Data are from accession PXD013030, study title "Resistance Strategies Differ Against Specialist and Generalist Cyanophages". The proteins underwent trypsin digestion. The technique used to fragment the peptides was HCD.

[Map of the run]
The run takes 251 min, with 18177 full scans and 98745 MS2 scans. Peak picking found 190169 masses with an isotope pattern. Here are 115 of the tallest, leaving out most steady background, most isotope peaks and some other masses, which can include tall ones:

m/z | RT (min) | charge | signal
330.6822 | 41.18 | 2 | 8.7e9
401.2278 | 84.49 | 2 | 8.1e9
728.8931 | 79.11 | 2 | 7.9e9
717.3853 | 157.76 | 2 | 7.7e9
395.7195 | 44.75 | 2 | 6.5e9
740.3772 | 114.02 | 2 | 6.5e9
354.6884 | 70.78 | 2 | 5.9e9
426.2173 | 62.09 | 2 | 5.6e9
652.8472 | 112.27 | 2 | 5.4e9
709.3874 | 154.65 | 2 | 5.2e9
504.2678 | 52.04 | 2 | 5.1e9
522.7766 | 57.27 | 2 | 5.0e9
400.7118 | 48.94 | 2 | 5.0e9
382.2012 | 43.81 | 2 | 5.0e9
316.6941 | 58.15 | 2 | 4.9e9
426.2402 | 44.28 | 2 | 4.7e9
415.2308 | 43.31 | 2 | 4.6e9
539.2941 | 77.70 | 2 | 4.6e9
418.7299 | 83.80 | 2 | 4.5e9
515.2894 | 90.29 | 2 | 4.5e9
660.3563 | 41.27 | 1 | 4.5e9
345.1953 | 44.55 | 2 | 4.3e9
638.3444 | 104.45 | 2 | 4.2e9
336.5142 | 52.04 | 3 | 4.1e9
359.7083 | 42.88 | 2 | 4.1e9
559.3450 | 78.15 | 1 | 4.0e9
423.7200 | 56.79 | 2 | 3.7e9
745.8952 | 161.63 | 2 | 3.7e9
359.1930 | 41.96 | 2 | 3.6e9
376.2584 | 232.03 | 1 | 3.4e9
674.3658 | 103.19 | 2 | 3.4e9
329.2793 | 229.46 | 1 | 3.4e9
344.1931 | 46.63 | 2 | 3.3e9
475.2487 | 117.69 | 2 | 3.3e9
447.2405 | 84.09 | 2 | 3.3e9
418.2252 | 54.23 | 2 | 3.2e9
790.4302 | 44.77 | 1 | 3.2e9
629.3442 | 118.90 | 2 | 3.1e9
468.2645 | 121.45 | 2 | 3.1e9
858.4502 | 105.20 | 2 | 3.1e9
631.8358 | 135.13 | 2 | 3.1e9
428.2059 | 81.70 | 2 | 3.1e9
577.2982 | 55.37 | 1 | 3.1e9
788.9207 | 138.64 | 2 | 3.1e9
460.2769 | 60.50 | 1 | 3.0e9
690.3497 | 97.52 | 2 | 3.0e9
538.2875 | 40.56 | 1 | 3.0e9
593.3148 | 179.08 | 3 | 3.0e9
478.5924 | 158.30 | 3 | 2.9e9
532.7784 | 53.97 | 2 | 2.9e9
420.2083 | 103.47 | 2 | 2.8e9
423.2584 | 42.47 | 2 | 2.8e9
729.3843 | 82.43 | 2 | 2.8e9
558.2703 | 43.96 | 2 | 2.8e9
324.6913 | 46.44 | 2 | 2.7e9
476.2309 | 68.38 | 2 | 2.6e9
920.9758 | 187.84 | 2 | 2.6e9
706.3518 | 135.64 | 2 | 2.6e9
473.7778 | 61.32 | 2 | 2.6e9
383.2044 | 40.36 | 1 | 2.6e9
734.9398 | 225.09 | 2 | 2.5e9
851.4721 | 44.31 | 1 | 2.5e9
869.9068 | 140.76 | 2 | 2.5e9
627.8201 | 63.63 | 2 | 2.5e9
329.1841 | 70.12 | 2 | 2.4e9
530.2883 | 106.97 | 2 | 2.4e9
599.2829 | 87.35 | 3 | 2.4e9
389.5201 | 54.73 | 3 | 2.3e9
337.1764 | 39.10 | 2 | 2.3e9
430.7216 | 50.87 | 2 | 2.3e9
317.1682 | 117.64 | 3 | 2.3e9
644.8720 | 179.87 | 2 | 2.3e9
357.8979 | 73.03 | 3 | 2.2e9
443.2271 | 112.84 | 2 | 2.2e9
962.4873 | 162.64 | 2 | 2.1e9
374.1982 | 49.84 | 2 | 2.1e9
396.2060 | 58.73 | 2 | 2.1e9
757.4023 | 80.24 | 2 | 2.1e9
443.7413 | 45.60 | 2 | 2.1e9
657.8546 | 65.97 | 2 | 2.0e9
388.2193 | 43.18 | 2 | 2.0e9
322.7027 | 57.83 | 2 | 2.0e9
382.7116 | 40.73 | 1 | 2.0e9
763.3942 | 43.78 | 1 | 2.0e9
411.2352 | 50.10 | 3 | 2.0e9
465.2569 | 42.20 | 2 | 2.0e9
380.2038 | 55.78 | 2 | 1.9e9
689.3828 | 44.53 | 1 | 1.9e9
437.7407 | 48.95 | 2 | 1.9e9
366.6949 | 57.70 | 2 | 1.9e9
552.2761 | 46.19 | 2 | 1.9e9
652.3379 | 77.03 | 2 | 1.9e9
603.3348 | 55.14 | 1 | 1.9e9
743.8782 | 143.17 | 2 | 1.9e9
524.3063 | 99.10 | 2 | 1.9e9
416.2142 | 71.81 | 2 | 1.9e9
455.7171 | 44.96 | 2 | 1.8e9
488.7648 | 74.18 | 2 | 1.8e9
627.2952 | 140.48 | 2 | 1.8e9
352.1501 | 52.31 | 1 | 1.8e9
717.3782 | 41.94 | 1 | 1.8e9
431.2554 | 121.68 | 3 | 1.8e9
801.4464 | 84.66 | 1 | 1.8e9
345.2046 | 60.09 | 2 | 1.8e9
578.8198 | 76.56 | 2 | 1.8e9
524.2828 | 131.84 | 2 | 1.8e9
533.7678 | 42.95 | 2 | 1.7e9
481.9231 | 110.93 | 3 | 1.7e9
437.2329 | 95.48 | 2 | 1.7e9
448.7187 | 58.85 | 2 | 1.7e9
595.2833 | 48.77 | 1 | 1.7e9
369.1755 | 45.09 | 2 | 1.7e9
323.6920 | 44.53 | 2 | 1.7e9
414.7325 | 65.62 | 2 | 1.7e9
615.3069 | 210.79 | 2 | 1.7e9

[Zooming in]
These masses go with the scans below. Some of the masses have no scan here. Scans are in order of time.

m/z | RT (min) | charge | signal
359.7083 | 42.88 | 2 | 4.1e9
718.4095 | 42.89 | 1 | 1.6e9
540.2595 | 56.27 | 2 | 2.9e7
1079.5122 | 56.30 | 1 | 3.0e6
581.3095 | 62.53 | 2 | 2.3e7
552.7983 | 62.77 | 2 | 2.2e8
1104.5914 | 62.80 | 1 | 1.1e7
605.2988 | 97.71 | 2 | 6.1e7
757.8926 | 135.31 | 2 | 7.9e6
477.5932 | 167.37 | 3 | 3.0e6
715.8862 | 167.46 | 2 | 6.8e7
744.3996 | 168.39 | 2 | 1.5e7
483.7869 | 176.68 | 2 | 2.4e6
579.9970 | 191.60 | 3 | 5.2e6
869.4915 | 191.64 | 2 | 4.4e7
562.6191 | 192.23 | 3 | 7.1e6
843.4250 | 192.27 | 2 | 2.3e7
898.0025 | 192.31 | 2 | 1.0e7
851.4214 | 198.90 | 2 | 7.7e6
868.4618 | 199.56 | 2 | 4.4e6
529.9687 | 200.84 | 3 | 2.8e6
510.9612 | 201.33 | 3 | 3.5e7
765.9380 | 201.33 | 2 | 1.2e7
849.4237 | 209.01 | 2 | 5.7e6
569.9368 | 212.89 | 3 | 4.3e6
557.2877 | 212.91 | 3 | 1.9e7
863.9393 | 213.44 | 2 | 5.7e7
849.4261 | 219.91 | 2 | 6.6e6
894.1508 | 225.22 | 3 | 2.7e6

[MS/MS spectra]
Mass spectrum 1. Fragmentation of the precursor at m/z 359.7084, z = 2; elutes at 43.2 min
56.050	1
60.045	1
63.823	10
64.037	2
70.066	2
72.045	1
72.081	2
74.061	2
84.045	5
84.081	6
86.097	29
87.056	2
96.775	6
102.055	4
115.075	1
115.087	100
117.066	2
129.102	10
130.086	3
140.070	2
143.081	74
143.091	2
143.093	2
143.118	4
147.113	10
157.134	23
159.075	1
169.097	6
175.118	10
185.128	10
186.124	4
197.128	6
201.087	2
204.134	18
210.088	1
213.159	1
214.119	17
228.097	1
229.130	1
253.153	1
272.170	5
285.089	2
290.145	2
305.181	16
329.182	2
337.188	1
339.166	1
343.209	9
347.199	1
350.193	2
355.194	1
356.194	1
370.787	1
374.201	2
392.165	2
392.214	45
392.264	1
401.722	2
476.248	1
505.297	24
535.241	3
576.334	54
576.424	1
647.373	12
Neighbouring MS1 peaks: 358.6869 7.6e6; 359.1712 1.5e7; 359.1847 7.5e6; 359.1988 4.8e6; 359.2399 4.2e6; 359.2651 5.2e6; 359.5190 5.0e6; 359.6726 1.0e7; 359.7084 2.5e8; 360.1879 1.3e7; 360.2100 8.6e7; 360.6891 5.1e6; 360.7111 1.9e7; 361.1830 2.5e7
Sequence: AAAISTGK, probability 99%
Explained peaks: y1+ = 147.113, y2+ = 204.134, y3+ = 305.181, y4+ = 392.214, y5+ = 505.297, y5++ = 253.153, y6+ = 576.334, y7+ = 647.373, b2+ = 143.081, b3+ = 214.119, y1-H2O+ = 129.102, y1-NH3+ = 130.086, y4-H2O+ = 374.201, a2+ = 115.087, a3+ = 186.124, AI-CO internal = 157.134, TG internal = 159.075, AI internal = 185.128, immonium S = 60.045, immonium T = 74.061, immonium K-NH3 = 84.081, immonium L/I = 86.097

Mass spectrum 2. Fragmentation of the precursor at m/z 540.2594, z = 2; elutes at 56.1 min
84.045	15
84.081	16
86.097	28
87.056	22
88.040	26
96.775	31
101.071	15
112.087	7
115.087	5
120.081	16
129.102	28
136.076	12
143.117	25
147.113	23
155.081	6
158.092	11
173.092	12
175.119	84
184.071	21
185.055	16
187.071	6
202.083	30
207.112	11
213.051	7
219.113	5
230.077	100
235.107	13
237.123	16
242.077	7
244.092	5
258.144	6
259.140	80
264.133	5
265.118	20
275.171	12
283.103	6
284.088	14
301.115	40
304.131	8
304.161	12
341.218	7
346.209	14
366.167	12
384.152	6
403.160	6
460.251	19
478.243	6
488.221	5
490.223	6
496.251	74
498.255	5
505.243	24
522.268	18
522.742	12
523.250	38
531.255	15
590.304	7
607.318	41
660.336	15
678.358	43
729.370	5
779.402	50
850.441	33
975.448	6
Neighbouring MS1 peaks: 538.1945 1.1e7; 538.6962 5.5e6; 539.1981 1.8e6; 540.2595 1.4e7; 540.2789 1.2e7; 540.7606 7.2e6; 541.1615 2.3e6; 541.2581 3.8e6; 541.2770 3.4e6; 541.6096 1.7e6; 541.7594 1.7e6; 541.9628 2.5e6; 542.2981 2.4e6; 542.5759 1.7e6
Sequence: NDATAFNAQK, probability 99%
Explained peaks: y1+ = 147.113, y2+ = 275.171, y3+ = 346.209, y4+ = 460.251, y5+ = 607.318, y5++ = 304.161, y6+ = 678.358, y7+ = 779.402, y8+ = 850.441, b2+ = 230.077, b3+ = 301.115, y1-H2O+ = 129.102, y2-NH3+ = 258.144, b2-NH3+ = 213.051, b3-H2O+ = 283.103, b3-NH3+ = 284.088, b4-H2O+ = 384.152, a1+ = 87.056, a2+ = 202.083, precursor-H2O++ = 531.255, AT-H2O internal = 155.081, AT internal = 173.092, DA internal = 187.071, AF internal = 219.113, immonium Q-NH3 = 84.045, immonium K-NH3 = 84.081, immonium D = 88.040, immonium Q = 101.071, immonium F = 120.081

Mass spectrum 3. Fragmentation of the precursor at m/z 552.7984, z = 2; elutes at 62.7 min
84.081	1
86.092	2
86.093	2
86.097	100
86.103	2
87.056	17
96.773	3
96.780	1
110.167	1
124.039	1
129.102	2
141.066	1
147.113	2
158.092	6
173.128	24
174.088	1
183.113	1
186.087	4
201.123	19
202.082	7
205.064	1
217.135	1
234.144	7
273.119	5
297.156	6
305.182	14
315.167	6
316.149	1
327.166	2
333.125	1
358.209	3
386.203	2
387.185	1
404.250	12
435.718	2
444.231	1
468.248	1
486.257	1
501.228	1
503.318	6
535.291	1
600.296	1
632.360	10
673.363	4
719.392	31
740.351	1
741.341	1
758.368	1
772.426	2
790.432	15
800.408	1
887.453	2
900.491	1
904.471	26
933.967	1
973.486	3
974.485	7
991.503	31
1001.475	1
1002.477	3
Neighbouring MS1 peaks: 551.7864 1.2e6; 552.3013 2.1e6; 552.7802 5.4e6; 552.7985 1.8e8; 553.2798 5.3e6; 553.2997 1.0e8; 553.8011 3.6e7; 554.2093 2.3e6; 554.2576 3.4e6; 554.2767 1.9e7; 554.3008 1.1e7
Sequence: ISNASEVVASK, probability 99%
Explained peaks: y1+ = 147.113, y2+ = 234.144, y3+ = 305.182, y4+ = 404.250, y5+ = 503.318, y6+ = 632.360, y7+ = 719.392, y8+ = 790.432, y9+ = 904.471, y10+ = 991.503, b2+ = 201.123, b3+ = 315.167, b4+ = 386.203, b8+ = 800.408, y1-H2O+ = 129.102, y8-H2O+ = 772.426, y9-NH3+ = 887.453, y9-NH3++ = 444.231, y10-H2O+ = 973.486, y10-NH3+ = 974.485, b2-H2O+ = 183.113, b3-H2O+ = 297.156, a2+ = 173.128, a4+ = 358.209, NA-CO internal = 158.092, SN-CO internal = 174.088, NA internal = 186.087, SN internal = 202.082, SNA internal = 273.119, SEV internal = 316.149, ASEV internal = 387.185, immonium K-NH3 = 84.081, immonium L/I = 86.097, immonium N = 87.056

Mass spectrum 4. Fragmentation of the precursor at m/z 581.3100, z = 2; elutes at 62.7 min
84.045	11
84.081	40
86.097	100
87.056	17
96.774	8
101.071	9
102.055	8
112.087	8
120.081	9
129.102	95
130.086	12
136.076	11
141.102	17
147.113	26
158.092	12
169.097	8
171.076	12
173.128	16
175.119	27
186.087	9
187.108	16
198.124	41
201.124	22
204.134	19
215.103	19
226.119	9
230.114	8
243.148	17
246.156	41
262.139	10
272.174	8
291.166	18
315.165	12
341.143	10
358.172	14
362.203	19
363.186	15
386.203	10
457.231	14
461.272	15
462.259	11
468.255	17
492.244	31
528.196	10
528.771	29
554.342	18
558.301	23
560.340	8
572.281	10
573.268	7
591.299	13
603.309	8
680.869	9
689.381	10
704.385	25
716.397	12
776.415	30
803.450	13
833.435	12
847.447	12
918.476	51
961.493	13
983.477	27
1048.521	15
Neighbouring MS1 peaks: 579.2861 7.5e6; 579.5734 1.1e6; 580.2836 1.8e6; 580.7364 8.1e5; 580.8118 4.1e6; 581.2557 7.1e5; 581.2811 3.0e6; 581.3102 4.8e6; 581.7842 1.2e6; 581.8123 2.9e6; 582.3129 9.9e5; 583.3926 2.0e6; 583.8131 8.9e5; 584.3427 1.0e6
Sequence: unidentified

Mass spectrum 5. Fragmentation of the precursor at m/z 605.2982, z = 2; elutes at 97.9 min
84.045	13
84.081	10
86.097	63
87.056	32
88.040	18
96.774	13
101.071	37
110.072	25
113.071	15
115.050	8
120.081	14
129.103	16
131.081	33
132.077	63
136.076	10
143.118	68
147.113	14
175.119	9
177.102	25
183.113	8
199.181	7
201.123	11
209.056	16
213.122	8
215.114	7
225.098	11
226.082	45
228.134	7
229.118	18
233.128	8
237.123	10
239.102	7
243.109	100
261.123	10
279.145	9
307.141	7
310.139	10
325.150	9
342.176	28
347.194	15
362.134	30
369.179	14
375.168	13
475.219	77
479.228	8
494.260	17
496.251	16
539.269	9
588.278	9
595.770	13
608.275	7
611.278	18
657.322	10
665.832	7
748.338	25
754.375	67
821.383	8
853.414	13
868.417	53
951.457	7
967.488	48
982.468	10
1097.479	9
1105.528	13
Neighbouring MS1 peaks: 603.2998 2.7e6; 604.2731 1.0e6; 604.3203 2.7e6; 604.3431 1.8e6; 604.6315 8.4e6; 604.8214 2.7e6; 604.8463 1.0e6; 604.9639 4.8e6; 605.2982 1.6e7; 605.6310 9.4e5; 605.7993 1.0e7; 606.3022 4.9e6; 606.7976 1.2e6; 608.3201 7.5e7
Sequence: NQVNPYFAEK, probability 99%
Explained peaks: y1+ = 147.113, y3+ = 347.194, y4+ = 494.260, y5+ = 657.322, y6+ = 754.375, y7+ = 868.417, y8+ = 967.488, b2+ = 243.109, b3+ = 342.176, y1-H2O+ = 129.103, y6-NH3++ = 369.179, y9-H2O++ = 539.269, b2-H2O+ = 225.098, b2-NH3+ = 226.082, b3-NH3+ = 325.150, a1+ = 87.056, a2+ = 215.114, NPY internal = 375.168, PYFA internal = 479.228, immonium E-H2O = 84.045, immonium K-NH3 = 84.081, immonium Q = 101.071, immonium F = 120.081, immonium Y = 136.076

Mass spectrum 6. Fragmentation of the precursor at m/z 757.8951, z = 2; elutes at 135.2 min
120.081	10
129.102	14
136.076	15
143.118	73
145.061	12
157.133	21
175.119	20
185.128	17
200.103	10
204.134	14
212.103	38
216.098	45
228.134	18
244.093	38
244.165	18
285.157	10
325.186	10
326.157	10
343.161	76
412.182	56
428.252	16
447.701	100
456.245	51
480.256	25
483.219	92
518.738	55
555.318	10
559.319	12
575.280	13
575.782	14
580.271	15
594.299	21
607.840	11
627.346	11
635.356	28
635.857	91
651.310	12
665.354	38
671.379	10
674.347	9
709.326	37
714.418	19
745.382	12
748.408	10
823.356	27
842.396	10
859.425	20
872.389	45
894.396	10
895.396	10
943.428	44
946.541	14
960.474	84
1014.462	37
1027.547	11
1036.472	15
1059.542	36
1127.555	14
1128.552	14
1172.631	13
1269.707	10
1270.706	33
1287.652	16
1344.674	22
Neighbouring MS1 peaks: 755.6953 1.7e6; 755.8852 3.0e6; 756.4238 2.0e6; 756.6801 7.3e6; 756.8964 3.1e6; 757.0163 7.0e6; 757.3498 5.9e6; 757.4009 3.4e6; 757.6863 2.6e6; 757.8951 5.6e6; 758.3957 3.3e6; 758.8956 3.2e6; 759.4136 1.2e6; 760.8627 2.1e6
Sequence: [+57.0215]-IGDLVTNADLAAER, probability 85%
Explained peaks: y1+ = 175.119, y5+ = 559.319, y6+ = 674.347, y7+ = 745.382, y8+ = 859.425, y9+ = 960.474, y10+ = 1059.542, y11+ = 1172.631, y12+ = 1287.652, y13+ = 1344.674, b2+ = 228.134, b3+ = 343.161, b4+ = 456.245, b5+ = 555.318, y8-NH3+ = 842.396, a1+ = 143.118, a4+ = 428.252

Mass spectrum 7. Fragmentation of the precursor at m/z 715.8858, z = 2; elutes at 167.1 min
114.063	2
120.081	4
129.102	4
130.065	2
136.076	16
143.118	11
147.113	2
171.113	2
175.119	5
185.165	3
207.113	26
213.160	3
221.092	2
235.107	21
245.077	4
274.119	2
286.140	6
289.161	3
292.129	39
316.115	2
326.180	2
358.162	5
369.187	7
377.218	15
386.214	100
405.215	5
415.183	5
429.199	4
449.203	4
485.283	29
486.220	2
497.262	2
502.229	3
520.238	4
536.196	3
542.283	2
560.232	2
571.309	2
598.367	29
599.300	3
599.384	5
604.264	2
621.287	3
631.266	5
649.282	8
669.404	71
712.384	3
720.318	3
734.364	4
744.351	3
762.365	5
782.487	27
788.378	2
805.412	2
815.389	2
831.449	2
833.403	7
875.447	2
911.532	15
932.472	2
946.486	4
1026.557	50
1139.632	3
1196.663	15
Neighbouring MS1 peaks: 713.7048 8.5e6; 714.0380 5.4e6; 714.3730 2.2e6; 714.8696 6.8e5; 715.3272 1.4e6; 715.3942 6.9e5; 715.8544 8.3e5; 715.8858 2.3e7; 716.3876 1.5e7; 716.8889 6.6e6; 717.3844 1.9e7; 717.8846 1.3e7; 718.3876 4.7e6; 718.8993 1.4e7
Sequence: AYGIDEIALVPGGR, probability 99%
Explained peaks: y1+ = 175.119, y3+ = 289.161, y4+ = 386.214, y5+ = 485.283, y6+ = 598.367, y7+ = 669.404, y8+ = 782.487, y9+ = 911.532, y10+ = 1026.557, y11+ = 1139.632, y12+ = 1196.663, b2+ = 235.107, b3+ = 292.129, b4+ = 405.215, b5+ = 520.238, b6+ = 649.282, b7+ = 762.365, b8+ = 833.403, b9+ = 946.486, y4-NH3+ = 369.187, b3-H2O+ = 274.119, b5-H2O+ = 502.229, b6-H2O+ = 631.266, b7-H2O+ = 744.351, b8-H2O+ = 815.389, a2+ = 207.113, a4+ = 377.218, a6+ = 621.287, a8+ = 805.412, GI-CO internal = 143.118, GI internal = 171.113, LV-CO internal = 185.165, LV internal = 213.160, YG internal = 221.092, DE internal = 245.077, GID internal = 286.140, IDE internal = 358.162, GIDE internal = 415.183, DEIA internal = 429.199, YGID internal = 449.203, immonium Y = 136.076

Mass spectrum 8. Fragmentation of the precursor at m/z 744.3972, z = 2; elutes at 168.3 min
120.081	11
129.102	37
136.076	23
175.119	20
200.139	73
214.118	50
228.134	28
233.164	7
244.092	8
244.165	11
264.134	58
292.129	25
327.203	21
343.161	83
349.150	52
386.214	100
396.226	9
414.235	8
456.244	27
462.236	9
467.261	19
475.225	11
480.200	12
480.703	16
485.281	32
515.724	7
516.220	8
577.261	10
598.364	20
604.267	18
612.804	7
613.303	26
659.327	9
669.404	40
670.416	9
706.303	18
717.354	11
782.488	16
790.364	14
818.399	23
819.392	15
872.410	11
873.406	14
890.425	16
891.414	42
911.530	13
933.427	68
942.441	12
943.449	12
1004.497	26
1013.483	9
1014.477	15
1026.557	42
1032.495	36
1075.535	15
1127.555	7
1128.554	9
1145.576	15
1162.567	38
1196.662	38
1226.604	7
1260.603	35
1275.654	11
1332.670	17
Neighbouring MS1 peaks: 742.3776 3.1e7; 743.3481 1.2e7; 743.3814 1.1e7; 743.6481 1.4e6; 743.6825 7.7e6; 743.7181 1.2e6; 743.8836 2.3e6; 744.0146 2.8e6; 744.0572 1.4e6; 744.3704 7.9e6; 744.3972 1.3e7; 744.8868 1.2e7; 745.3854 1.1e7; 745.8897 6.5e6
Compared with scan 7, the neutral mass is about 57.02 Da heavier. The peaks in common include that scan's y4+, y5+, y6+, y7+, y8+, y9+, y10+ and y12+. Moved by the same mass: scan 7's b2+ to 292.129, b3+ to 349.150, b4+ to 462.236, b5+ to 577.261, b6+ to 706.303.
Sequence: [+57.0215]-AYGIDEIALVPGGR, probability 70%
Explained peaks: y1+ = 175.119, y4+ = 386.214, y5+ = 485.281, y6+ = 598.364, y7+ = 669.404, y8+ = 782.488, y9+ = 911.530, y10+ = 1026.557, y12+ = 1196.662, b2+ = 292.129, b3+ = 349.150, b4+ = 462.236, b5+ = 577.261, b6+ = 706.303, b7+ = 819.392, b8+ = 890.425, b8-H2O+ = 872.410, a2+ = 264.134, immonium Y = 136.076

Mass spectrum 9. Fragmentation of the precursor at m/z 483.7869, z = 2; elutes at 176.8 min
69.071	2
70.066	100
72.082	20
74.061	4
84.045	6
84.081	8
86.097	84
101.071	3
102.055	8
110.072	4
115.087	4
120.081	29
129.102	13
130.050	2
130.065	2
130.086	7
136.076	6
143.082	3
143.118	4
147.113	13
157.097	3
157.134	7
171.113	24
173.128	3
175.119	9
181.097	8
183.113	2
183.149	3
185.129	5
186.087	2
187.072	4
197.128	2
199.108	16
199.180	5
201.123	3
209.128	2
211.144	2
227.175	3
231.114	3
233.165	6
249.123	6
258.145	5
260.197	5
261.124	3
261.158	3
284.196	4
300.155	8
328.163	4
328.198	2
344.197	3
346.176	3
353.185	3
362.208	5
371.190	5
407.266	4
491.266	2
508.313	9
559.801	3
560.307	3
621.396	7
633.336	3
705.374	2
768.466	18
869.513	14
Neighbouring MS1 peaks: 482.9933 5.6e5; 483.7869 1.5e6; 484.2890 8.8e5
Sequence: PTFITFLK, probability 99%
Explained peaks: y1+ = 147.113, y2+ = 260.197, y3+ = 407.266, y4+ = 508.313, y5+ = 621.396, y6+ = 768.466, y7+ = 869.513, b2+ = 199.108, b3+ = 346.176, b5+ = 560.307, y1-H2O+ = 129.102, y1-NH3+ = 130.086, b2-H2O+ = 181.097, b3-H2O+ = 328.163, a2+ = 171.113, TF-H2O internal = 231.114, FI-CO internal = 233.165, TF internal = 249.123, FI internal = 261.158, TFI-H2O internal = 344.197, TFI internal = 362.208, immonium P = 70.066, immonium T = 74.061, immonium K-NH3 = 84.081, immonium L/I = 86.097, immonium F = 120.081

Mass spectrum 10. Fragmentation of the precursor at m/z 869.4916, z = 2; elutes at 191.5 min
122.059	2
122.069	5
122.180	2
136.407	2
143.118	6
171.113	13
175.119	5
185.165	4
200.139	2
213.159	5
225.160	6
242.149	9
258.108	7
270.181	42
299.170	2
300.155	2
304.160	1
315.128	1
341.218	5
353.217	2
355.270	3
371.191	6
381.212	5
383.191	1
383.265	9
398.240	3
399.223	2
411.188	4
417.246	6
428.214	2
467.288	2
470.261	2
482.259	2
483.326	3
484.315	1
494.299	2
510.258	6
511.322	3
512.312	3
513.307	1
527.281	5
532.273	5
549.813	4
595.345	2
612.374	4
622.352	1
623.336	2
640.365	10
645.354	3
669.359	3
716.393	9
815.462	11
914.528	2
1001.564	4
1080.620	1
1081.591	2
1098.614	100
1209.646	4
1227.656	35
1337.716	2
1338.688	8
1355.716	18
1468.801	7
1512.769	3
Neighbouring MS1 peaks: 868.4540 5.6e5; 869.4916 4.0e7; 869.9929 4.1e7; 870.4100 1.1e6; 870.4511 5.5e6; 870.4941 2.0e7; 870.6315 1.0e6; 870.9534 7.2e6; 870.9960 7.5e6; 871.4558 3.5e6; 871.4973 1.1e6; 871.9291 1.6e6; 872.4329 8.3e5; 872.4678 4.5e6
Sequence: GIVLQEPSVVALDLER, probability 99%
Explained peaks: y1+ = 175.119, y2+ = 304.160, y3+ = 417.246, y4+ = 532.273, y5+ = 645.354, y6+ = 716.393, y7+ = 815.462, y8+ = 914.528, y9+ = 1001.564, y10+ = 1098.614, y10++ = 549.813, y11+ = 1227.656, y12+ = 1355.716, y13+ = 1468.801, b2+ = 171.113, b3+ = 270.181, b4+ = 383.265, b5+ = 511.322, b6+ = 640.365, y10-NH3+ = 1081.591, y11-H2O+ = 1209.646, y12-H2O+ = 1337.716, y12-NH3+ = 1338.688, y12-H2O++ = 669.359, b5-NH3+ = 494.299, b6-H2O+ = 622.352, b6-NH3+ = 623.336, a2+ = 143.118, a4+ = 355.270, a5+ = 483.326, a6+ = 612.374, IV-CO internal = 185.165, IV internal = 213.159, LQ internal = 242.149, QE internal = 258.108, ALD internal = 300.155, VLQ internal = 341.218, LQE internal = 371.191, VALD internal = 399.223, VLQE internal = 470.261

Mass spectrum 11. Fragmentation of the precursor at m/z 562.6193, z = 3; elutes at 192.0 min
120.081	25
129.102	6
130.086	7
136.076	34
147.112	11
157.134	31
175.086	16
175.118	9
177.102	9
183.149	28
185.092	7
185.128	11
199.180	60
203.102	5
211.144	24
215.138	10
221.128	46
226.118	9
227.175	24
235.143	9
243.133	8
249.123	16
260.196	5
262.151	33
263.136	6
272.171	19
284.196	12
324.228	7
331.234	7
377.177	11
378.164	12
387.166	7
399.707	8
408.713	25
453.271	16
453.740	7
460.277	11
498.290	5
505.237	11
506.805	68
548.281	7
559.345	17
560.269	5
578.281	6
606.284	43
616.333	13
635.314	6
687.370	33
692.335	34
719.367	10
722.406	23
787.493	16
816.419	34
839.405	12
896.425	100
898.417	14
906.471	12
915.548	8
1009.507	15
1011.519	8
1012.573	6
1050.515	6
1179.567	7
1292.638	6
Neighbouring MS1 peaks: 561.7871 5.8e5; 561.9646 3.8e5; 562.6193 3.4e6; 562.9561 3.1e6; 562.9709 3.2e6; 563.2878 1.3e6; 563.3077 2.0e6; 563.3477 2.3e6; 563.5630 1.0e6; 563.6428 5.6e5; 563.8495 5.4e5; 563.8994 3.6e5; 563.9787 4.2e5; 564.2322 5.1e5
Sequence: TFELSPSW[+15.9949]YVEALK, probability 70%
Explained peaks: y1+ = 147.112, y2+ = 260.196, y3+ = 331.234, y4+ = 460.277, y5+ = 559.345, y6+ = 722.406, y8+ = 1011.519, y12++ = 719.367, b2+ = 249.123, b3+ = 378.164, b5+ = 578.281, y1-H2O+ = 129.102, y1-NH3+ = 130.086, y7-H2O+ = 906.471, y7-H2O++ = 453.740, b5-H2O+ = 560.269, a2+ = 221.128, PSW[+15.9949] internal = 387.166, immonium F = 120.081, immonium Y = 136.076

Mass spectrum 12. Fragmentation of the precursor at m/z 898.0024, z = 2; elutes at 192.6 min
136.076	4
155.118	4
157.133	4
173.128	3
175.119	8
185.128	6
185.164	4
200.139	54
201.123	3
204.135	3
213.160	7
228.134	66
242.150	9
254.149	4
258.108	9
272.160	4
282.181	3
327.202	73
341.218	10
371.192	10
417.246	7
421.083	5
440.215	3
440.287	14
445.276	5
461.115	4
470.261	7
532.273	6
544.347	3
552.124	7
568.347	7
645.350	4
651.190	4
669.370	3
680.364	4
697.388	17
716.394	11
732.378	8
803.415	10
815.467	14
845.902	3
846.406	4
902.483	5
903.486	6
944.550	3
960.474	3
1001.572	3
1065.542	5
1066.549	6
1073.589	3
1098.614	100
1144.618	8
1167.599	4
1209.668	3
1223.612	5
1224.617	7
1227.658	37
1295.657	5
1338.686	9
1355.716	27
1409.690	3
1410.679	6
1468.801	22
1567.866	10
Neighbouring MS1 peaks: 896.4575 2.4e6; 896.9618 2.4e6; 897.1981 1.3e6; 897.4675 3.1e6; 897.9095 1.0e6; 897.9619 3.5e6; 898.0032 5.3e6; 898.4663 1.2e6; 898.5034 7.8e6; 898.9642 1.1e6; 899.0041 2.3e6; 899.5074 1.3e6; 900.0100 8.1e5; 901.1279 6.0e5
Compared with scan 10, the neutral mass is about 57.02 Da heavier. Recurring here: that scan's y4+, y5+, y6+, y7+, y10+, y11+, y12+ and y13+. Moved by the same mass: that scan's b2+ to 228.134, b3+ to 327.202, b4+ to 440.287, b5+ to 568.347, b6+ to 697.388.
Sequence: [+57.0215]-GIVLQEPSVVALDLER, probability 75%
Explained peaks: y1+ = 175.119, y3+ = 417.246, y4+ = 532.273, y5+ = 645.350, y6+ = 716.394, y7+ = 815.467, y10+ = 1098.614, y11+ = 1227.658, y12+ = 1355.716, y13+ = 1468.801, y14+ = 1567.866, b2+ = 228.134, b3+ = 327.202, b4+ = 440.287, b5+ = 568.347, b6+ = 697.388, y12-NH3+ = 1338.686, b6-NH3+ = 680.364, a2+ = 200.139, AL-CO internal = 157.133, AL internal = 185.128, IV-CO internal = 185.164, IV internal = 213.160, LQ internal = 242.150, QE internal = 258.108, VLQ internal = 341.218, LQE internal = 371.192, VLQE internal = 470.261

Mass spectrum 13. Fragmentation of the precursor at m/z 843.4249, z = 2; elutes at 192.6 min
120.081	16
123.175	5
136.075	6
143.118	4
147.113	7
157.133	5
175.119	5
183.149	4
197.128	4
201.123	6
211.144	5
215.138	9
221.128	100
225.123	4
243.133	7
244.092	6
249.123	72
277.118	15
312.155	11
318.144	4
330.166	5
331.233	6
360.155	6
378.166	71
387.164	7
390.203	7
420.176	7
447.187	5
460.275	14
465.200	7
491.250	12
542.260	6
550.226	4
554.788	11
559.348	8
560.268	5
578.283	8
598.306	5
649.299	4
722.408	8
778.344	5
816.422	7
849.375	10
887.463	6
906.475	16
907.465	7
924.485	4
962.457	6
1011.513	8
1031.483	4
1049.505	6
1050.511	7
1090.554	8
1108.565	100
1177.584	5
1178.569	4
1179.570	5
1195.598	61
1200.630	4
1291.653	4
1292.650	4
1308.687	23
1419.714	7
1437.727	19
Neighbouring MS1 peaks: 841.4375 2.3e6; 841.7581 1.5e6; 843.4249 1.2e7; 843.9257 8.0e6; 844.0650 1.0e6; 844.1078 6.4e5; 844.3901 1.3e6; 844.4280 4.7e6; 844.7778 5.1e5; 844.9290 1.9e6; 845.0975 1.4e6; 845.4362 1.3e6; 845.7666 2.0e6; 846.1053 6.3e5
Sequence: TFELSPSW[+15.9949]YVEALK, probability 90%
Explained peaks: y1+ = 147.113, y3+ = 331.233, y4+ = 460.275, y5+ = 559.348, y6+ = 722.408, y7+ = 924.485, y8+ = 1011.513, y9+ = 1108.565, y9++ = 554.788, y10+ = 1195.598, y10++ = 598.306, y11+ = 1308.687, y12+ = 1437.727, b2+ = 249.123, b3+ = 378.166, b4+ = 491.250, b5+ = 578.283, y7-H2O+ = 906.475, y7-NH3+ = 907.465, y9-H2O+ = 1090.554, y10-H2O+ = 1177.584, y10-NH3+ = 1178.569, y11-NH3+ = 1291.653, y12-H2O+ = 1419.714, b3-H2O+ = 360.155, b5-H2O+ = 560.268, a2+ = 221.128, LS internal = 201.123, EL-CO internal = 215.138, EL-H2O internal = 225.123, EL internal = 243.133, FE internal = 277.118, ELS-H2O internal = 312.155, ELS internal = 330.166, PSW[+15.9949] internal = 387.164, FEL internal = 390.203, PSW[+15.9949]Y internal = 550.226, PSW[+15.9949]YV internal = 649.299, PSW[+15.9949]YVE internal = 778.344, immonium F = 120.081, immonium Y = 136.075, y10-NH3+ isotope = 1179.570, y11-NH3+ isotope = 1292.650

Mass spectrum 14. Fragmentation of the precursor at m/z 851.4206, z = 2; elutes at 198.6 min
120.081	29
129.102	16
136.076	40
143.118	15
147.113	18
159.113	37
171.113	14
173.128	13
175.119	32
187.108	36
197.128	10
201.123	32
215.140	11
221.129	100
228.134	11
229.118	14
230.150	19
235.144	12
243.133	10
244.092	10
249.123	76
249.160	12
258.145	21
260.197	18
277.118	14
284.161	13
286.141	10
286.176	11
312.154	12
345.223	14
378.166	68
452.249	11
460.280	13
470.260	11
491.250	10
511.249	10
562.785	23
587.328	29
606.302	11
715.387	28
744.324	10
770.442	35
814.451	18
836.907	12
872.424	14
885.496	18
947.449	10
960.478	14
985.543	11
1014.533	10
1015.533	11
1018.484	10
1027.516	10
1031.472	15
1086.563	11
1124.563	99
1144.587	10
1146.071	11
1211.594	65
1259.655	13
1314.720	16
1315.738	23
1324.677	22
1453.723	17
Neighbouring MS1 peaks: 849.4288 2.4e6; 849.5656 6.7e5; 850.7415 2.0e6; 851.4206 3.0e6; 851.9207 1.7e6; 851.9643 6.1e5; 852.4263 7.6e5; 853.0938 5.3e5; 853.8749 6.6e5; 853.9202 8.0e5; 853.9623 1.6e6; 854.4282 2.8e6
Relative to scan 13, this peptide measures about 15.99 Da heavier. The peaks in common include that scan's b2+, b3+, b4+, y1+ and y4+. Moved by the same mass, divided by the ion's charge: scan 13's y8+ to 1027.516, y9+ to 1124.563, y9++ to 562.785, y10+ to 1211.594, y10++ to 606.302.
Sequence: TFELSPSW[+31.9898]YVEALK, probability 85%
Explained peaks: y1+ = 147.113, y2+ = 260.197, y4+ = 460.280, y8+ = 1027.516, y9+ = 1124.563, y9++ = 562.785, y10+ = 1211.594, y10++ = 606.302, y11+ = 1324.677, y12+ = 1453.723, b2+ = 249.123, b3+ = 378.166, b4+ = 491.250, y1-H2O+ = 129.102, a2+ = 221.129, LS-CO internal = 173.128, LS internal = 201.123, EL-CO internal = 215.140, VE internal = 229.118, EL internal = 243.133, FE internal = 277.118, immonium F = 120.081, immonium Y = 136.076

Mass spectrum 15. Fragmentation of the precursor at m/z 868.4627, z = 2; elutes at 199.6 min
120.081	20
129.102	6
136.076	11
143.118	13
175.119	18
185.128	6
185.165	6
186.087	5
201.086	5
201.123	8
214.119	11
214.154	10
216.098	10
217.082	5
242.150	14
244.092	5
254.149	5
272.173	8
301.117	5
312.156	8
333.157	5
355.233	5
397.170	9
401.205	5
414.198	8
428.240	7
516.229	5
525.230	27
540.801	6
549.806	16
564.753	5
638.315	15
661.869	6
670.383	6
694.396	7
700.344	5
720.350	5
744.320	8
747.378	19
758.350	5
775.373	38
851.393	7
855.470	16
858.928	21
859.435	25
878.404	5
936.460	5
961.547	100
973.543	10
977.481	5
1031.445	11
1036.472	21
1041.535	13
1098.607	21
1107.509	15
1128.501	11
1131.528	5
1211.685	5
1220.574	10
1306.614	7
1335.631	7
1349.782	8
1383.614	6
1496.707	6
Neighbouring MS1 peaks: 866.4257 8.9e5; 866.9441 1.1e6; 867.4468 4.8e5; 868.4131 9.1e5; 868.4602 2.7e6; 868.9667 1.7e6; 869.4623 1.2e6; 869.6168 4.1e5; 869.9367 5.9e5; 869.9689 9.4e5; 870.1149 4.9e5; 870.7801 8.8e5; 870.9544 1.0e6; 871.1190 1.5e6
Sequence: [-17.0265]-QGLDQLHPAVTAFLSR, probability 90%
Explained peaks: y1+ = 175.119, y9+ = 961.547, y10+ = 1098.607, y10++ = 549.806, y11+ = 1211.685, y12++ = 670.383, b4+ = 397.170, b5+ = 525.230, b6+ = 638.315, b7+ = 775.373, y10-H2O++ = 540.801, y12-NH3++ = 661.869, b7-NH3+ = 758.350, a3+ = 254.149, a7+ = 747.378, VT internal = 201.123, QL-CO internal = 214.154, DQ-CO internal = 216.098, QL internal = 242.150, DQ internal = 244.092, GLDQ internal = 414.198, immonium F = 120.081

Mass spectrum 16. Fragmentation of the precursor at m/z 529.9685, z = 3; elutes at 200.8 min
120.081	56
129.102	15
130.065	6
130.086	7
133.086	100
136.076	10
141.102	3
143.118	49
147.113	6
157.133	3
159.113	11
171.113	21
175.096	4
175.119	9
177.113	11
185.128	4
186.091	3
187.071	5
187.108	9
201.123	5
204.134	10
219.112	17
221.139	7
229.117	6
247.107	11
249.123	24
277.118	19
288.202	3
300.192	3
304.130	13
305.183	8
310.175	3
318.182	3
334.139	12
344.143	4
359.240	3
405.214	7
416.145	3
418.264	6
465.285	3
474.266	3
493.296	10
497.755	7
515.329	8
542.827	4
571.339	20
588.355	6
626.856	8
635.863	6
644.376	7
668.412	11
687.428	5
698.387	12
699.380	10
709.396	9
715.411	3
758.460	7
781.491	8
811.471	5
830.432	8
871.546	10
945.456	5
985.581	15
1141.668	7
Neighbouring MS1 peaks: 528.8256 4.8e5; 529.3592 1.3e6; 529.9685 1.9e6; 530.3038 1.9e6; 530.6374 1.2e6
Sequence: no peptide assigned

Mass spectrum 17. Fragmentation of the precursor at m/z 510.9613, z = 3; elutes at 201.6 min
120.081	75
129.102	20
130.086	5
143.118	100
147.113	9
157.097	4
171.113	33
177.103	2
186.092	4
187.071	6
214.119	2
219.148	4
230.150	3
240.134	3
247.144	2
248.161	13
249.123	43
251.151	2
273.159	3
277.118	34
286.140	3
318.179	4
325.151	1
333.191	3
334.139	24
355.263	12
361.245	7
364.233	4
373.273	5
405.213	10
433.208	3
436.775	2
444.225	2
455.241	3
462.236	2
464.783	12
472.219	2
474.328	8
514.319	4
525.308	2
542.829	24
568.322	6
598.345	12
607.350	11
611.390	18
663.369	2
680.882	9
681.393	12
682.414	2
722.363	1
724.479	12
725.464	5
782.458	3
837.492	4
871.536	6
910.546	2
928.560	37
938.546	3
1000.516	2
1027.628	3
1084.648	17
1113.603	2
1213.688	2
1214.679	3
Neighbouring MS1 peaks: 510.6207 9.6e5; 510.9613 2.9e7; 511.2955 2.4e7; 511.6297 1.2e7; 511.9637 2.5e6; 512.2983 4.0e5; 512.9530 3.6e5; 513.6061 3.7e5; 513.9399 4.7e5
Sequence: AVFEGVGFIHLLTK, probability 99%
Explained peaks: y1+ = 147.113, y2+ = 248.161, y3+ = 361.245, y4+ = 474.328, y5+ = 611.390, y7+ = 871.536, y8+ = 928.560, y8++ = 464.783, y9+ = 1027.628, y9++ = 514.319, y10+ = 1084.648, y10++ = 542.829, y11+ = 1213.688, y11++ = 607.350, y12++ = 680.882, b2+ = 171.113, b3+ = 318.179, y1-H2O+ = 129.102, y1-NH3+ = 130.086, y2-H2O+ = 230.150, y8-H2O+ = 910.546, y11-H2O++ = 598.345, a2+ = 143.118, GV internal = 157.097, EG internal = 187.071, GVG internal = 214.119, VF-CO internal = 219.148, VF internal = 247.144, FE-CO internal = 249.123, IH internal = 251.151, FE internal = 277.118, EGV internal = 286.140, FEG internal = 334.139, IHL internal = 364.233, VFEG internal = 433.208, GFIH internal = 455.241, immonium F = 120.081

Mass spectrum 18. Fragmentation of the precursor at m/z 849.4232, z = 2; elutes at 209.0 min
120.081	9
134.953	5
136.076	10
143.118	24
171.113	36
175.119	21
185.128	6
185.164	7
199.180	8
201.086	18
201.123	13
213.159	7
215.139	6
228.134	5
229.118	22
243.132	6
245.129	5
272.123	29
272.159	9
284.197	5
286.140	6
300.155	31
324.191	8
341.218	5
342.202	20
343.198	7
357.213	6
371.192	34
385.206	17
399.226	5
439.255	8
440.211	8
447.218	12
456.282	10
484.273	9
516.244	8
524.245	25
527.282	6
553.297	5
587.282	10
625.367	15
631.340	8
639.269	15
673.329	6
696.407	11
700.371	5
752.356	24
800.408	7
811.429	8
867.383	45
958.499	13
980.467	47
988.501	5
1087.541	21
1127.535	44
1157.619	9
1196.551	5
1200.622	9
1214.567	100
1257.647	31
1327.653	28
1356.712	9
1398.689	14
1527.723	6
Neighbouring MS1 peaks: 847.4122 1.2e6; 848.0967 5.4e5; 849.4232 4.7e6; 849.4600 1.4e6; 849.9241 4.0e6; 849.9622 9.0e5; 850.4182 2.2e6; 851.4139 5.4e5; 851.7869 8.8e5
Sequence: VAEALSFIDIDSFDR, probability 99%
Explained peaks: y1+ = 175.119, y4+ = 524.245, y5+ = 639.269, y6+ = 752.356, y7+ = 867.383, y8+ = 980.467, y9+ = 1127.535, y10+ = 1214.567, y11+ = 1327.653, y12+ = 1398.689, y13+ = 1527.723, b2+ = 171.113, b3+ = 300.155, b4+ = 371.192, b5+ = 484.273, y10-H2O+ = 1196.551, b6-H2O+ = 553.297, b7-H2O+ = 700.371, a2+ = 143.118, a3+ = 272.159, a4+ = 343.198, a5+ = 456.282, AL internal = 185.128, AE internal = 201.086, LS internal = 201.123, ID internal = 229.118, AEA internal = 272.123, IDI internal = 342.202, AEAL internal = 385.206, immonium F = 120.081

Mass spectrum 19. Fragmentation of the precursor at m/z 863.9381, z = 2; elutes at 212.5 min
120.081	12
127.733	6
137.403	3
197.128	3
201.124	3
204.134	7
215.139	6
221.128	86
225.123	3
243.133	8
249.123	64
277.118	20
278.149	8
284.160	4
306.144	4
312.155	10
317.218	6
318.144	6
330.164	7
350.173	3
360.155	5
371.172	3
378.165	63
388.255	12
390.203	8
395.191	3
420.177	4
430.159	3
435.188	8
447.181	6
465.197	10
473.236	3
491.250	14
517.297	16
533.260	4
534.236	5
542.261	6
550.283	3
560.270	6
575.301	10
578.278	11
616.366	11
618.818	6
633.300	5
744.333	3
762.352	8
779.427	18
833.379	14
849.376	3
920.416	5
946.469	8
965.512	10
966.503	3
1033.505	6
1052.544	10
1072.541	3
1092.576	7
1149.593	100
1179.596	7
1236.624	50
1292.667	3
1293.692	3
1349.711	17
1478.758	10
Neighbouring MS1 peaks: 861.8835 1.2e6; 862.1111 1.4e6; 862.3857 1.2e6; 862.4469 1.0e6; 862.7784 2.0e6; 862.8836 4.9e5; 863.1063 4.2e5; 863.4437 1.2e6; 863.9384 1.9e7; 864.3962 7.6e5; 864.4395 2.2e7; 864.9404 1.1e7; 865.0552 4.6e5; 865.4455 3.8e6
Sequence: unidentified

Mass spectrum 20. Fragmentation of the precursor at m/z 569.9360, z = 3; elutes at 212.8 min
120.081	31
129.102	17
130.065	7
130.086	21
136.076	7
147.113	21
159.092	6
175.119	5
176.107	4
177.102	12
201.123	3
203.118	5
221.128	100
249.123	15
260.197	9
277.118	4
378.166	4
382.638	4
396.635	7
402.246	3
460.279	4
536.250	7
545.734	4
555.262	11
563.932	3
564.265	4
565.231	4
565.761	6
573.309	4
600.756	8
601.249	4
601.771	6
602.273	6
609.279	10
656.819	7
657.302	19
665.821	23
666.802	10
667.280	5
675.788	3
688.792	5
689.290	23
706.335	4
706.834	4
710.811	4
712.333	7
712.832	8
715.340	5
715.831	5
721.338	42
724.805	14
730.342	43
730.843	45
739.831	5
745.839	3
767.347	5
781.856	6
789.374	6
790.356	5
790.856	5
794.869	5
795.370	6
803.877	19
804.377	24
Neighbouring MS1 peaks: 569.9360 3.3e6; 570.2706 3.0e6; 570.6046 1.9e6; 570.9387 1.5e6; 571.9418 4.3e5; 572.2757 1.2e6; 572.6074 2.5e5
Relative to scan 14, the neutral mass is about 5.96 Da heavier. Recurring here: that scan's b2+, b3+, y1+ and y2+. Shifted by that mass, divided by the ion's charge: that scan's y9++ to 565.761, y10++ to 609.279.
Sequence: TFELSPSWYVEALK and a calcium ion in place of two protons (+37.947 Da), position not fixed by the fragments, probability 90%
Explained peaks: y1+ = 147.113, y2+ = 260.197, y9++ = 565.761, y10++ = 609.279, y11++ = 665.821, y12++ = 730.342, y13++ = 803.877, y13+++ = 536.250, b2+ = 249.123, b3+ = 378.166, y1-H2O+ = 129.102, y1-NH3+ = 130.086, y11-H2O++ = 656.819, y11-NH3++ = 657.302, y12-H2O++ = 721.338, y13-H2O++ = 794.869, y13-NH3++ = 795.370, a2+ = 221.128, precursor-H2O+++ = 563.932, precursor-NH3+++ = 564.265, LS internal = 201.123, FE internal = 277.118, immonium F = 120.081, immonium Y = 136.076, immonium W = 159.092, y12++ isotope = 730.843, y13++ isotope = 804.377

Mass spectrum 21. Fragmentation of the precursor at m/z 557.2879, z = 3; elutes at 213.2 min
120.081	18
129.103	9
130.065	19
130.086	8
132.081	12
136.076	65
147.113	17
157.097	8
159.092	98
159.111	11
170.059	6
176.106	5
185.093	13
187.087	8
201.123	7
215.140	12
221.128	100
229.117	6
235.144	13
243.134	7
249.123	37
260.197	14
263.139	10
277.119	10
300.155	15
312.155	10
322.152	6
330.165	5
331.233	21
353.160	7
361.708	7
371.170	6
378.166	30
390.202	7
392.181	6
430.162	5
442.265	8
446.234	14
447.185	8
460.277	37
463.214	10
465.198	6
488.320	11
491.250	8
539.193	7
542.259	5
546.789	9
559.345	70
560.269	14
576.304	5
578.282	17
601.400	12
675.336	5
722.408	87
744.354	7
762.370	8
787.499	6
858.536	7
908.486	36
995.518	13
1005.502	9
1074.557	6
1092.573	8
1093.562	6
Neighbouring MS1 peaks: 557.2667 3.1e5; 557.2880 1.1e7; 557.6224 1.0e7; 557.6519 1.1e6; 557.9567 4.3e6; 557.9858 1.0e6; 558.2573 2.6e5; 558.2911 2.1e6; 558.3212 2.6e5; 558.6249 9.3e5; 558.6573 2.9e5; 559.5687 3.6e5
Relative to scan 13, the neutral mass is about 15.99 Da lighter. The peaks in common include scan 13's b3+, b4+, b5+, y1+, y3+, y4+, y5+ and y6+. Shifted by that mass, divided by the ion's charge: scan 13's y7+ to 908.486, y8+ to 995.518, y9+ to 1092.573, y9++ to 546.789.
Sequence: TFELSPSWYVEALK, probability 99%
Explained peaks: y1+ = 147.113, y2+ = 260.197, y3+ = 331.233, y4+ = 460.277, y5+ = 559.345, y6+ = 722.408, y6++ = 361.708, y7+ = 908.486, y8+ = 995.518, y9+ = 1092.573, y9++ = 546.789, b2+ = 249.123, b3+ = 378.166, b4+ = 491.250, b5+ = 578.282, b6+ = 675.336, b7+ = 762.370, y1-H2O+ = 129.103, y1-NH3+ = 130.086, y4-H2O+ = 442.265, y7-NH3++ = 446.234, y9-H2O+ = 1074.557, b5-H2O+ = 560.269, b7-H2O+ = 744.354, a2+ = 221.128, SP-CO internal = 157.097, SP internal = 185.093, LS internal = 201.123, EL-CO internal = 215.140, VE internal = 229.117, YV-CO internal = 235.144, EL internal = 243.134, YV internal = 263.139, FE internal = 277.119, VEA internal = 300.155, ELS-H2O internal = 312.155, ELS internal = 330.165, PSW-H2O internal = 353.160, PSW internal = 371.170, FEL internal = 390.202, YVE internal = 392.181, immonium F = 120.081, immonium Y = 136.076, immonium W = 159.092

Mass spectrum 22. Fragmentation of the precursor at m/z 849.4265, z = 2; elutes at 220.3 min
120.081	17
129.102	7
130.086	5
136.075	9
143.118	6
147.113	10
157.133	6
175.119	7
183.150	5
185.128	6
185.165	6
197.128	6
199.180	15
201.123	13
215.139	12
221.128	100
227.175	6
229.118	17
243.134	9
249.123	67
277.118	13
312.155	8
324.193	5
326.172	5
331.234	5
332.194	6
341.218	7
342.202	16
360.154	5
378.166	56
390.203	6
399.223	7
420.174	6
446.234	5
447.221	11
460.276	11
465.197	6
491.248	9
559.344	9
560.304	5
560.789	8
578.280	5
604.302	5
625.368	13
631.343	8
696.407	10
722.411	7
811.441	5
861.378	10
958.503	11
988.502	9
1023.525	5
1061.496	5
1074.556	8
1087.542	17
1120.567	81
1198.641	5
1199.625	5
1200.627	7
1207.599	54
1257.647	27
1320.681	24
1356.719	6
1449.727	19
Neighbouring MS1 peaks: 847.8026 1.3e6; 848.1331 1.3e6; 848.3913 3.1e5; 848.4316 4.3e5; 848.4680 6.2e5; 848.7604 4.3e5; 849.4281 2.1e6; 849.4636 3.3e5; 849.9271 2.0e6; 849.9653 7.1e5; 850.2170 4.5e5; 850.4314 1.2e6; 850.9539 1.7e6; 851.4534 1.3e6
Relative to scan 21, this peptide measures about 28.00 Da heavier. Recurring here: that scan's b3+, b4+, b5+, y1+, y3+, y4+, y5+ and y6+. Moved by the same mass, divided by the ion's charge: that scan's y9+ to 1120.567, y9++ to 560.789.
Sequence: TFELSPS[+27.9949]WYVEALK, probability 85%
Explained peaks: y1+ = 147.113, y3+ = 331.234, y4+ = 460.276, y5+ = 559.344, y6+ = 722.411, y9+ = 1120.567, y9++ = 560.789, y10+ = 1207.599, y10++ = 604.302, y11+ = 1320.681, y12+ = 1449.727, b2+ = 249.123, b3+ = 378.166, b4+ = 491.248, b5+ = 578.280, y1-H2O+ = 129.102, y1-NH3+ = 130.086, y7-NH3++ = 446.234, b3-H2O+ = 360.154, a2+ = 221.128, AL-CO internal = 157.133, AL internal = 185.128, LS internal = 201.123, EL-CO internal = 215.139, VE internal = 229.118, EL internal = 243.134, FE internal = 277.118, FEL internal = 390.203, immonium F = 120.081, immonium Y = 136.075

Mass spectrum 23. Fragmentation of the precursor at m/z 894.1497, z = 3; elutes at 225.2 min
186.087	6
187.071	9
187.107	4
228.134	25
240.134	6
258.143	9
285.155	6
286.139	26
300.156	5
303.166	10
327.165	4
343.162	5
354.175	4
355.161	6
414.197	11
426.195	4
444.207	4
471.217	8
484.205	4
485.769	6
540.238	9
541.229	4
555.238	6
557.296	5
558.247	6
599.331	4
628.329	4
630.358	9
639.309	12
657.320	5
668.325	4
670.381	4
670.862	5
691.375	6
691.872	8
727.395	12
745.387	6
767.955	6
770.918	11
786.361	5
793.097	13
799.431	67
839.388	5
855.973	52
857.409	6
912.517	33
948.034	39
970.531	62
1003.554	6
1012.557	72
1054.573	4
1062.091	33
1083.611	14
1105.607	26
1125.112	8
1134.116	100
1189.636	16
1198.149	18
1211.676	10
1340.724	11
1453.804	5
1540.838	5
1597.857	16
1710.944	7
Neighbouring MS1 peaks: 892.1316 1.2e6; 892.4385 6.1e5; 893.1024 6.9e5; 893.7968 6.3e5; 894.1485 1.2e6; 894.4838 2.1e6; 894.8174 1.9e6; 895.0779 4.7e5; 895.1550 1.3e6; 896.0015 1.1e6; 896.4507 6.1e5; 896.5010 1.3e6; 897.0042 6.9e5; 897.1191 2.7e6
Sequence: ADVQGSVEAILGSLEQLPKDEVQVR, probability 90%
Explained peaks: y5+ = 630.358, y6+ = 745.387, y8+ = 970.531, y8++ = 485.769, y9+ = 1083.611, y10+ = 1211.676, y11++ = 670.862, y12+ = 1453.804, y13+ = 1540.838, y13++ = 770.918, y14+ = 1597.857, y14++ = 799.431, y15+ = 1710.944, y15++ = 855.973, y16++ = 912.517, y17++ = 948.034, y18++ = 1012.557, y19++ = 1062.091, y20++ = 1105.607, y21++ = 1134.116, y22++ = 1198.149, b2+ = 187.071, b3+ = 286.139, b4+ = 414.197, b5+ = 471.217, b6+ = 558.247, b7+ = 657.320, b8+ = 786.361, b9+ = 857.409, y18-H2O++ = 1003.554, y21-H2O++ = 1125.112, y22-NH3++ = 1189.636, b6-H2O+ = 540.238, b6-NH3+ = 541.229, b7-H2O+ = 639.309, b9-H2O+ = 839.388, a3+ = 258.143, QG internal = 186.087, SV internal = 187.107, VQ internal = 228.134, VQG internal = 285.155, VEA internal = 300.156, DVQ internal = 343.162

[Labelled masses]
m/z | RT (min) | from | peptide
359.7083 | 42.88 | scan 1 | AAAISTGK
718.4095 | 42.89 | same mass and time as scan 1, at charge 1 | AAAISTGK
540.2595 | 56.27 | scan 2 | NDATAFNAQK
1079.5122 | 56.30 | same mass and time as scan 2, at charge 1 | NDATAFNAQK
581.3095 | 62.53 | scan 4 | unknown
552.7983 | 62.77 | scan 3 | ISNASEVVASK
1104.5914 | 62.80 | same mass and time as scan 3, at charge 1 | ISNASEVVASK
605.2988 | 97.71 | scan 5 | NQVNPYFAEK
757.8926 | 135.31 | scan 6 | [+57.0215]-IGDLVTNADLAAER
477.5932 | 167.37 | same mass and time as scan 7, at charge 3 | AYGIDEIALVPGGR
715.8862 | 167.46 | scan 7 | AYGIDEIALVPGGR
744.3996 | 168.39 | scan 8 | [+57.0215]-AYGIDEIALVPGGR (uncertain)
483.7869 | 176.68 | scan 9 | PTFITFLK
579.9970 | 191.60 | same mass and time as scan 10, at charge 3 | GIVLQEPSVVALDLER
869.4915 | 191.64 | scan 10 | GIVLQEPSVVALDLER
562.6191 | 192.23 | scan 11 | TFELSPSW[+15.9949]YVEALK (uncertain)
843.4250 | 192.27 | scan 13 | TFELSPSW[+15.9949]YVEALK
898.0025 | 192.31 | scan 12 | [+57.0215]-GIVLQEPSVVALDLER (uncertain)
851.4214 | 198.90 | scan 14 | TFELSPSW[+31.9898]YVEALK
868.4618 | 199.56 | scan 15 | [-17.0265]-QGLDQLHPAVTAFLSR
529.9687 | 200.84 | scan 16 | unknown
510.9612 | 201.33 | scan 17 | AVFEGVGFIHLLTK
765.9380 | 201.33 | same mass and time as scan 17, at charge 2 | AVFEGVGFIHLLTK
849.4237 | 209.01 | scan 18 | VAEALSFIDIDSFDR
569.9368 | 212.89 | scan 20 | TFELSPSWYVEALK + a calcium ion in place of two protons (+37.947 Da) (site open)
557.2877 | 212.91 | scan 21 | TFELSPSWYVEALK
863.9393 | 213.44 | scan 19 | unknown
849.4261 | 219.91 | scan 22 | TFELSPS[+27.9949]WYVEALK
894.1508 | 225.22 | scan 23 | ADVQGSVEAILGSLEQLPKDEVQVR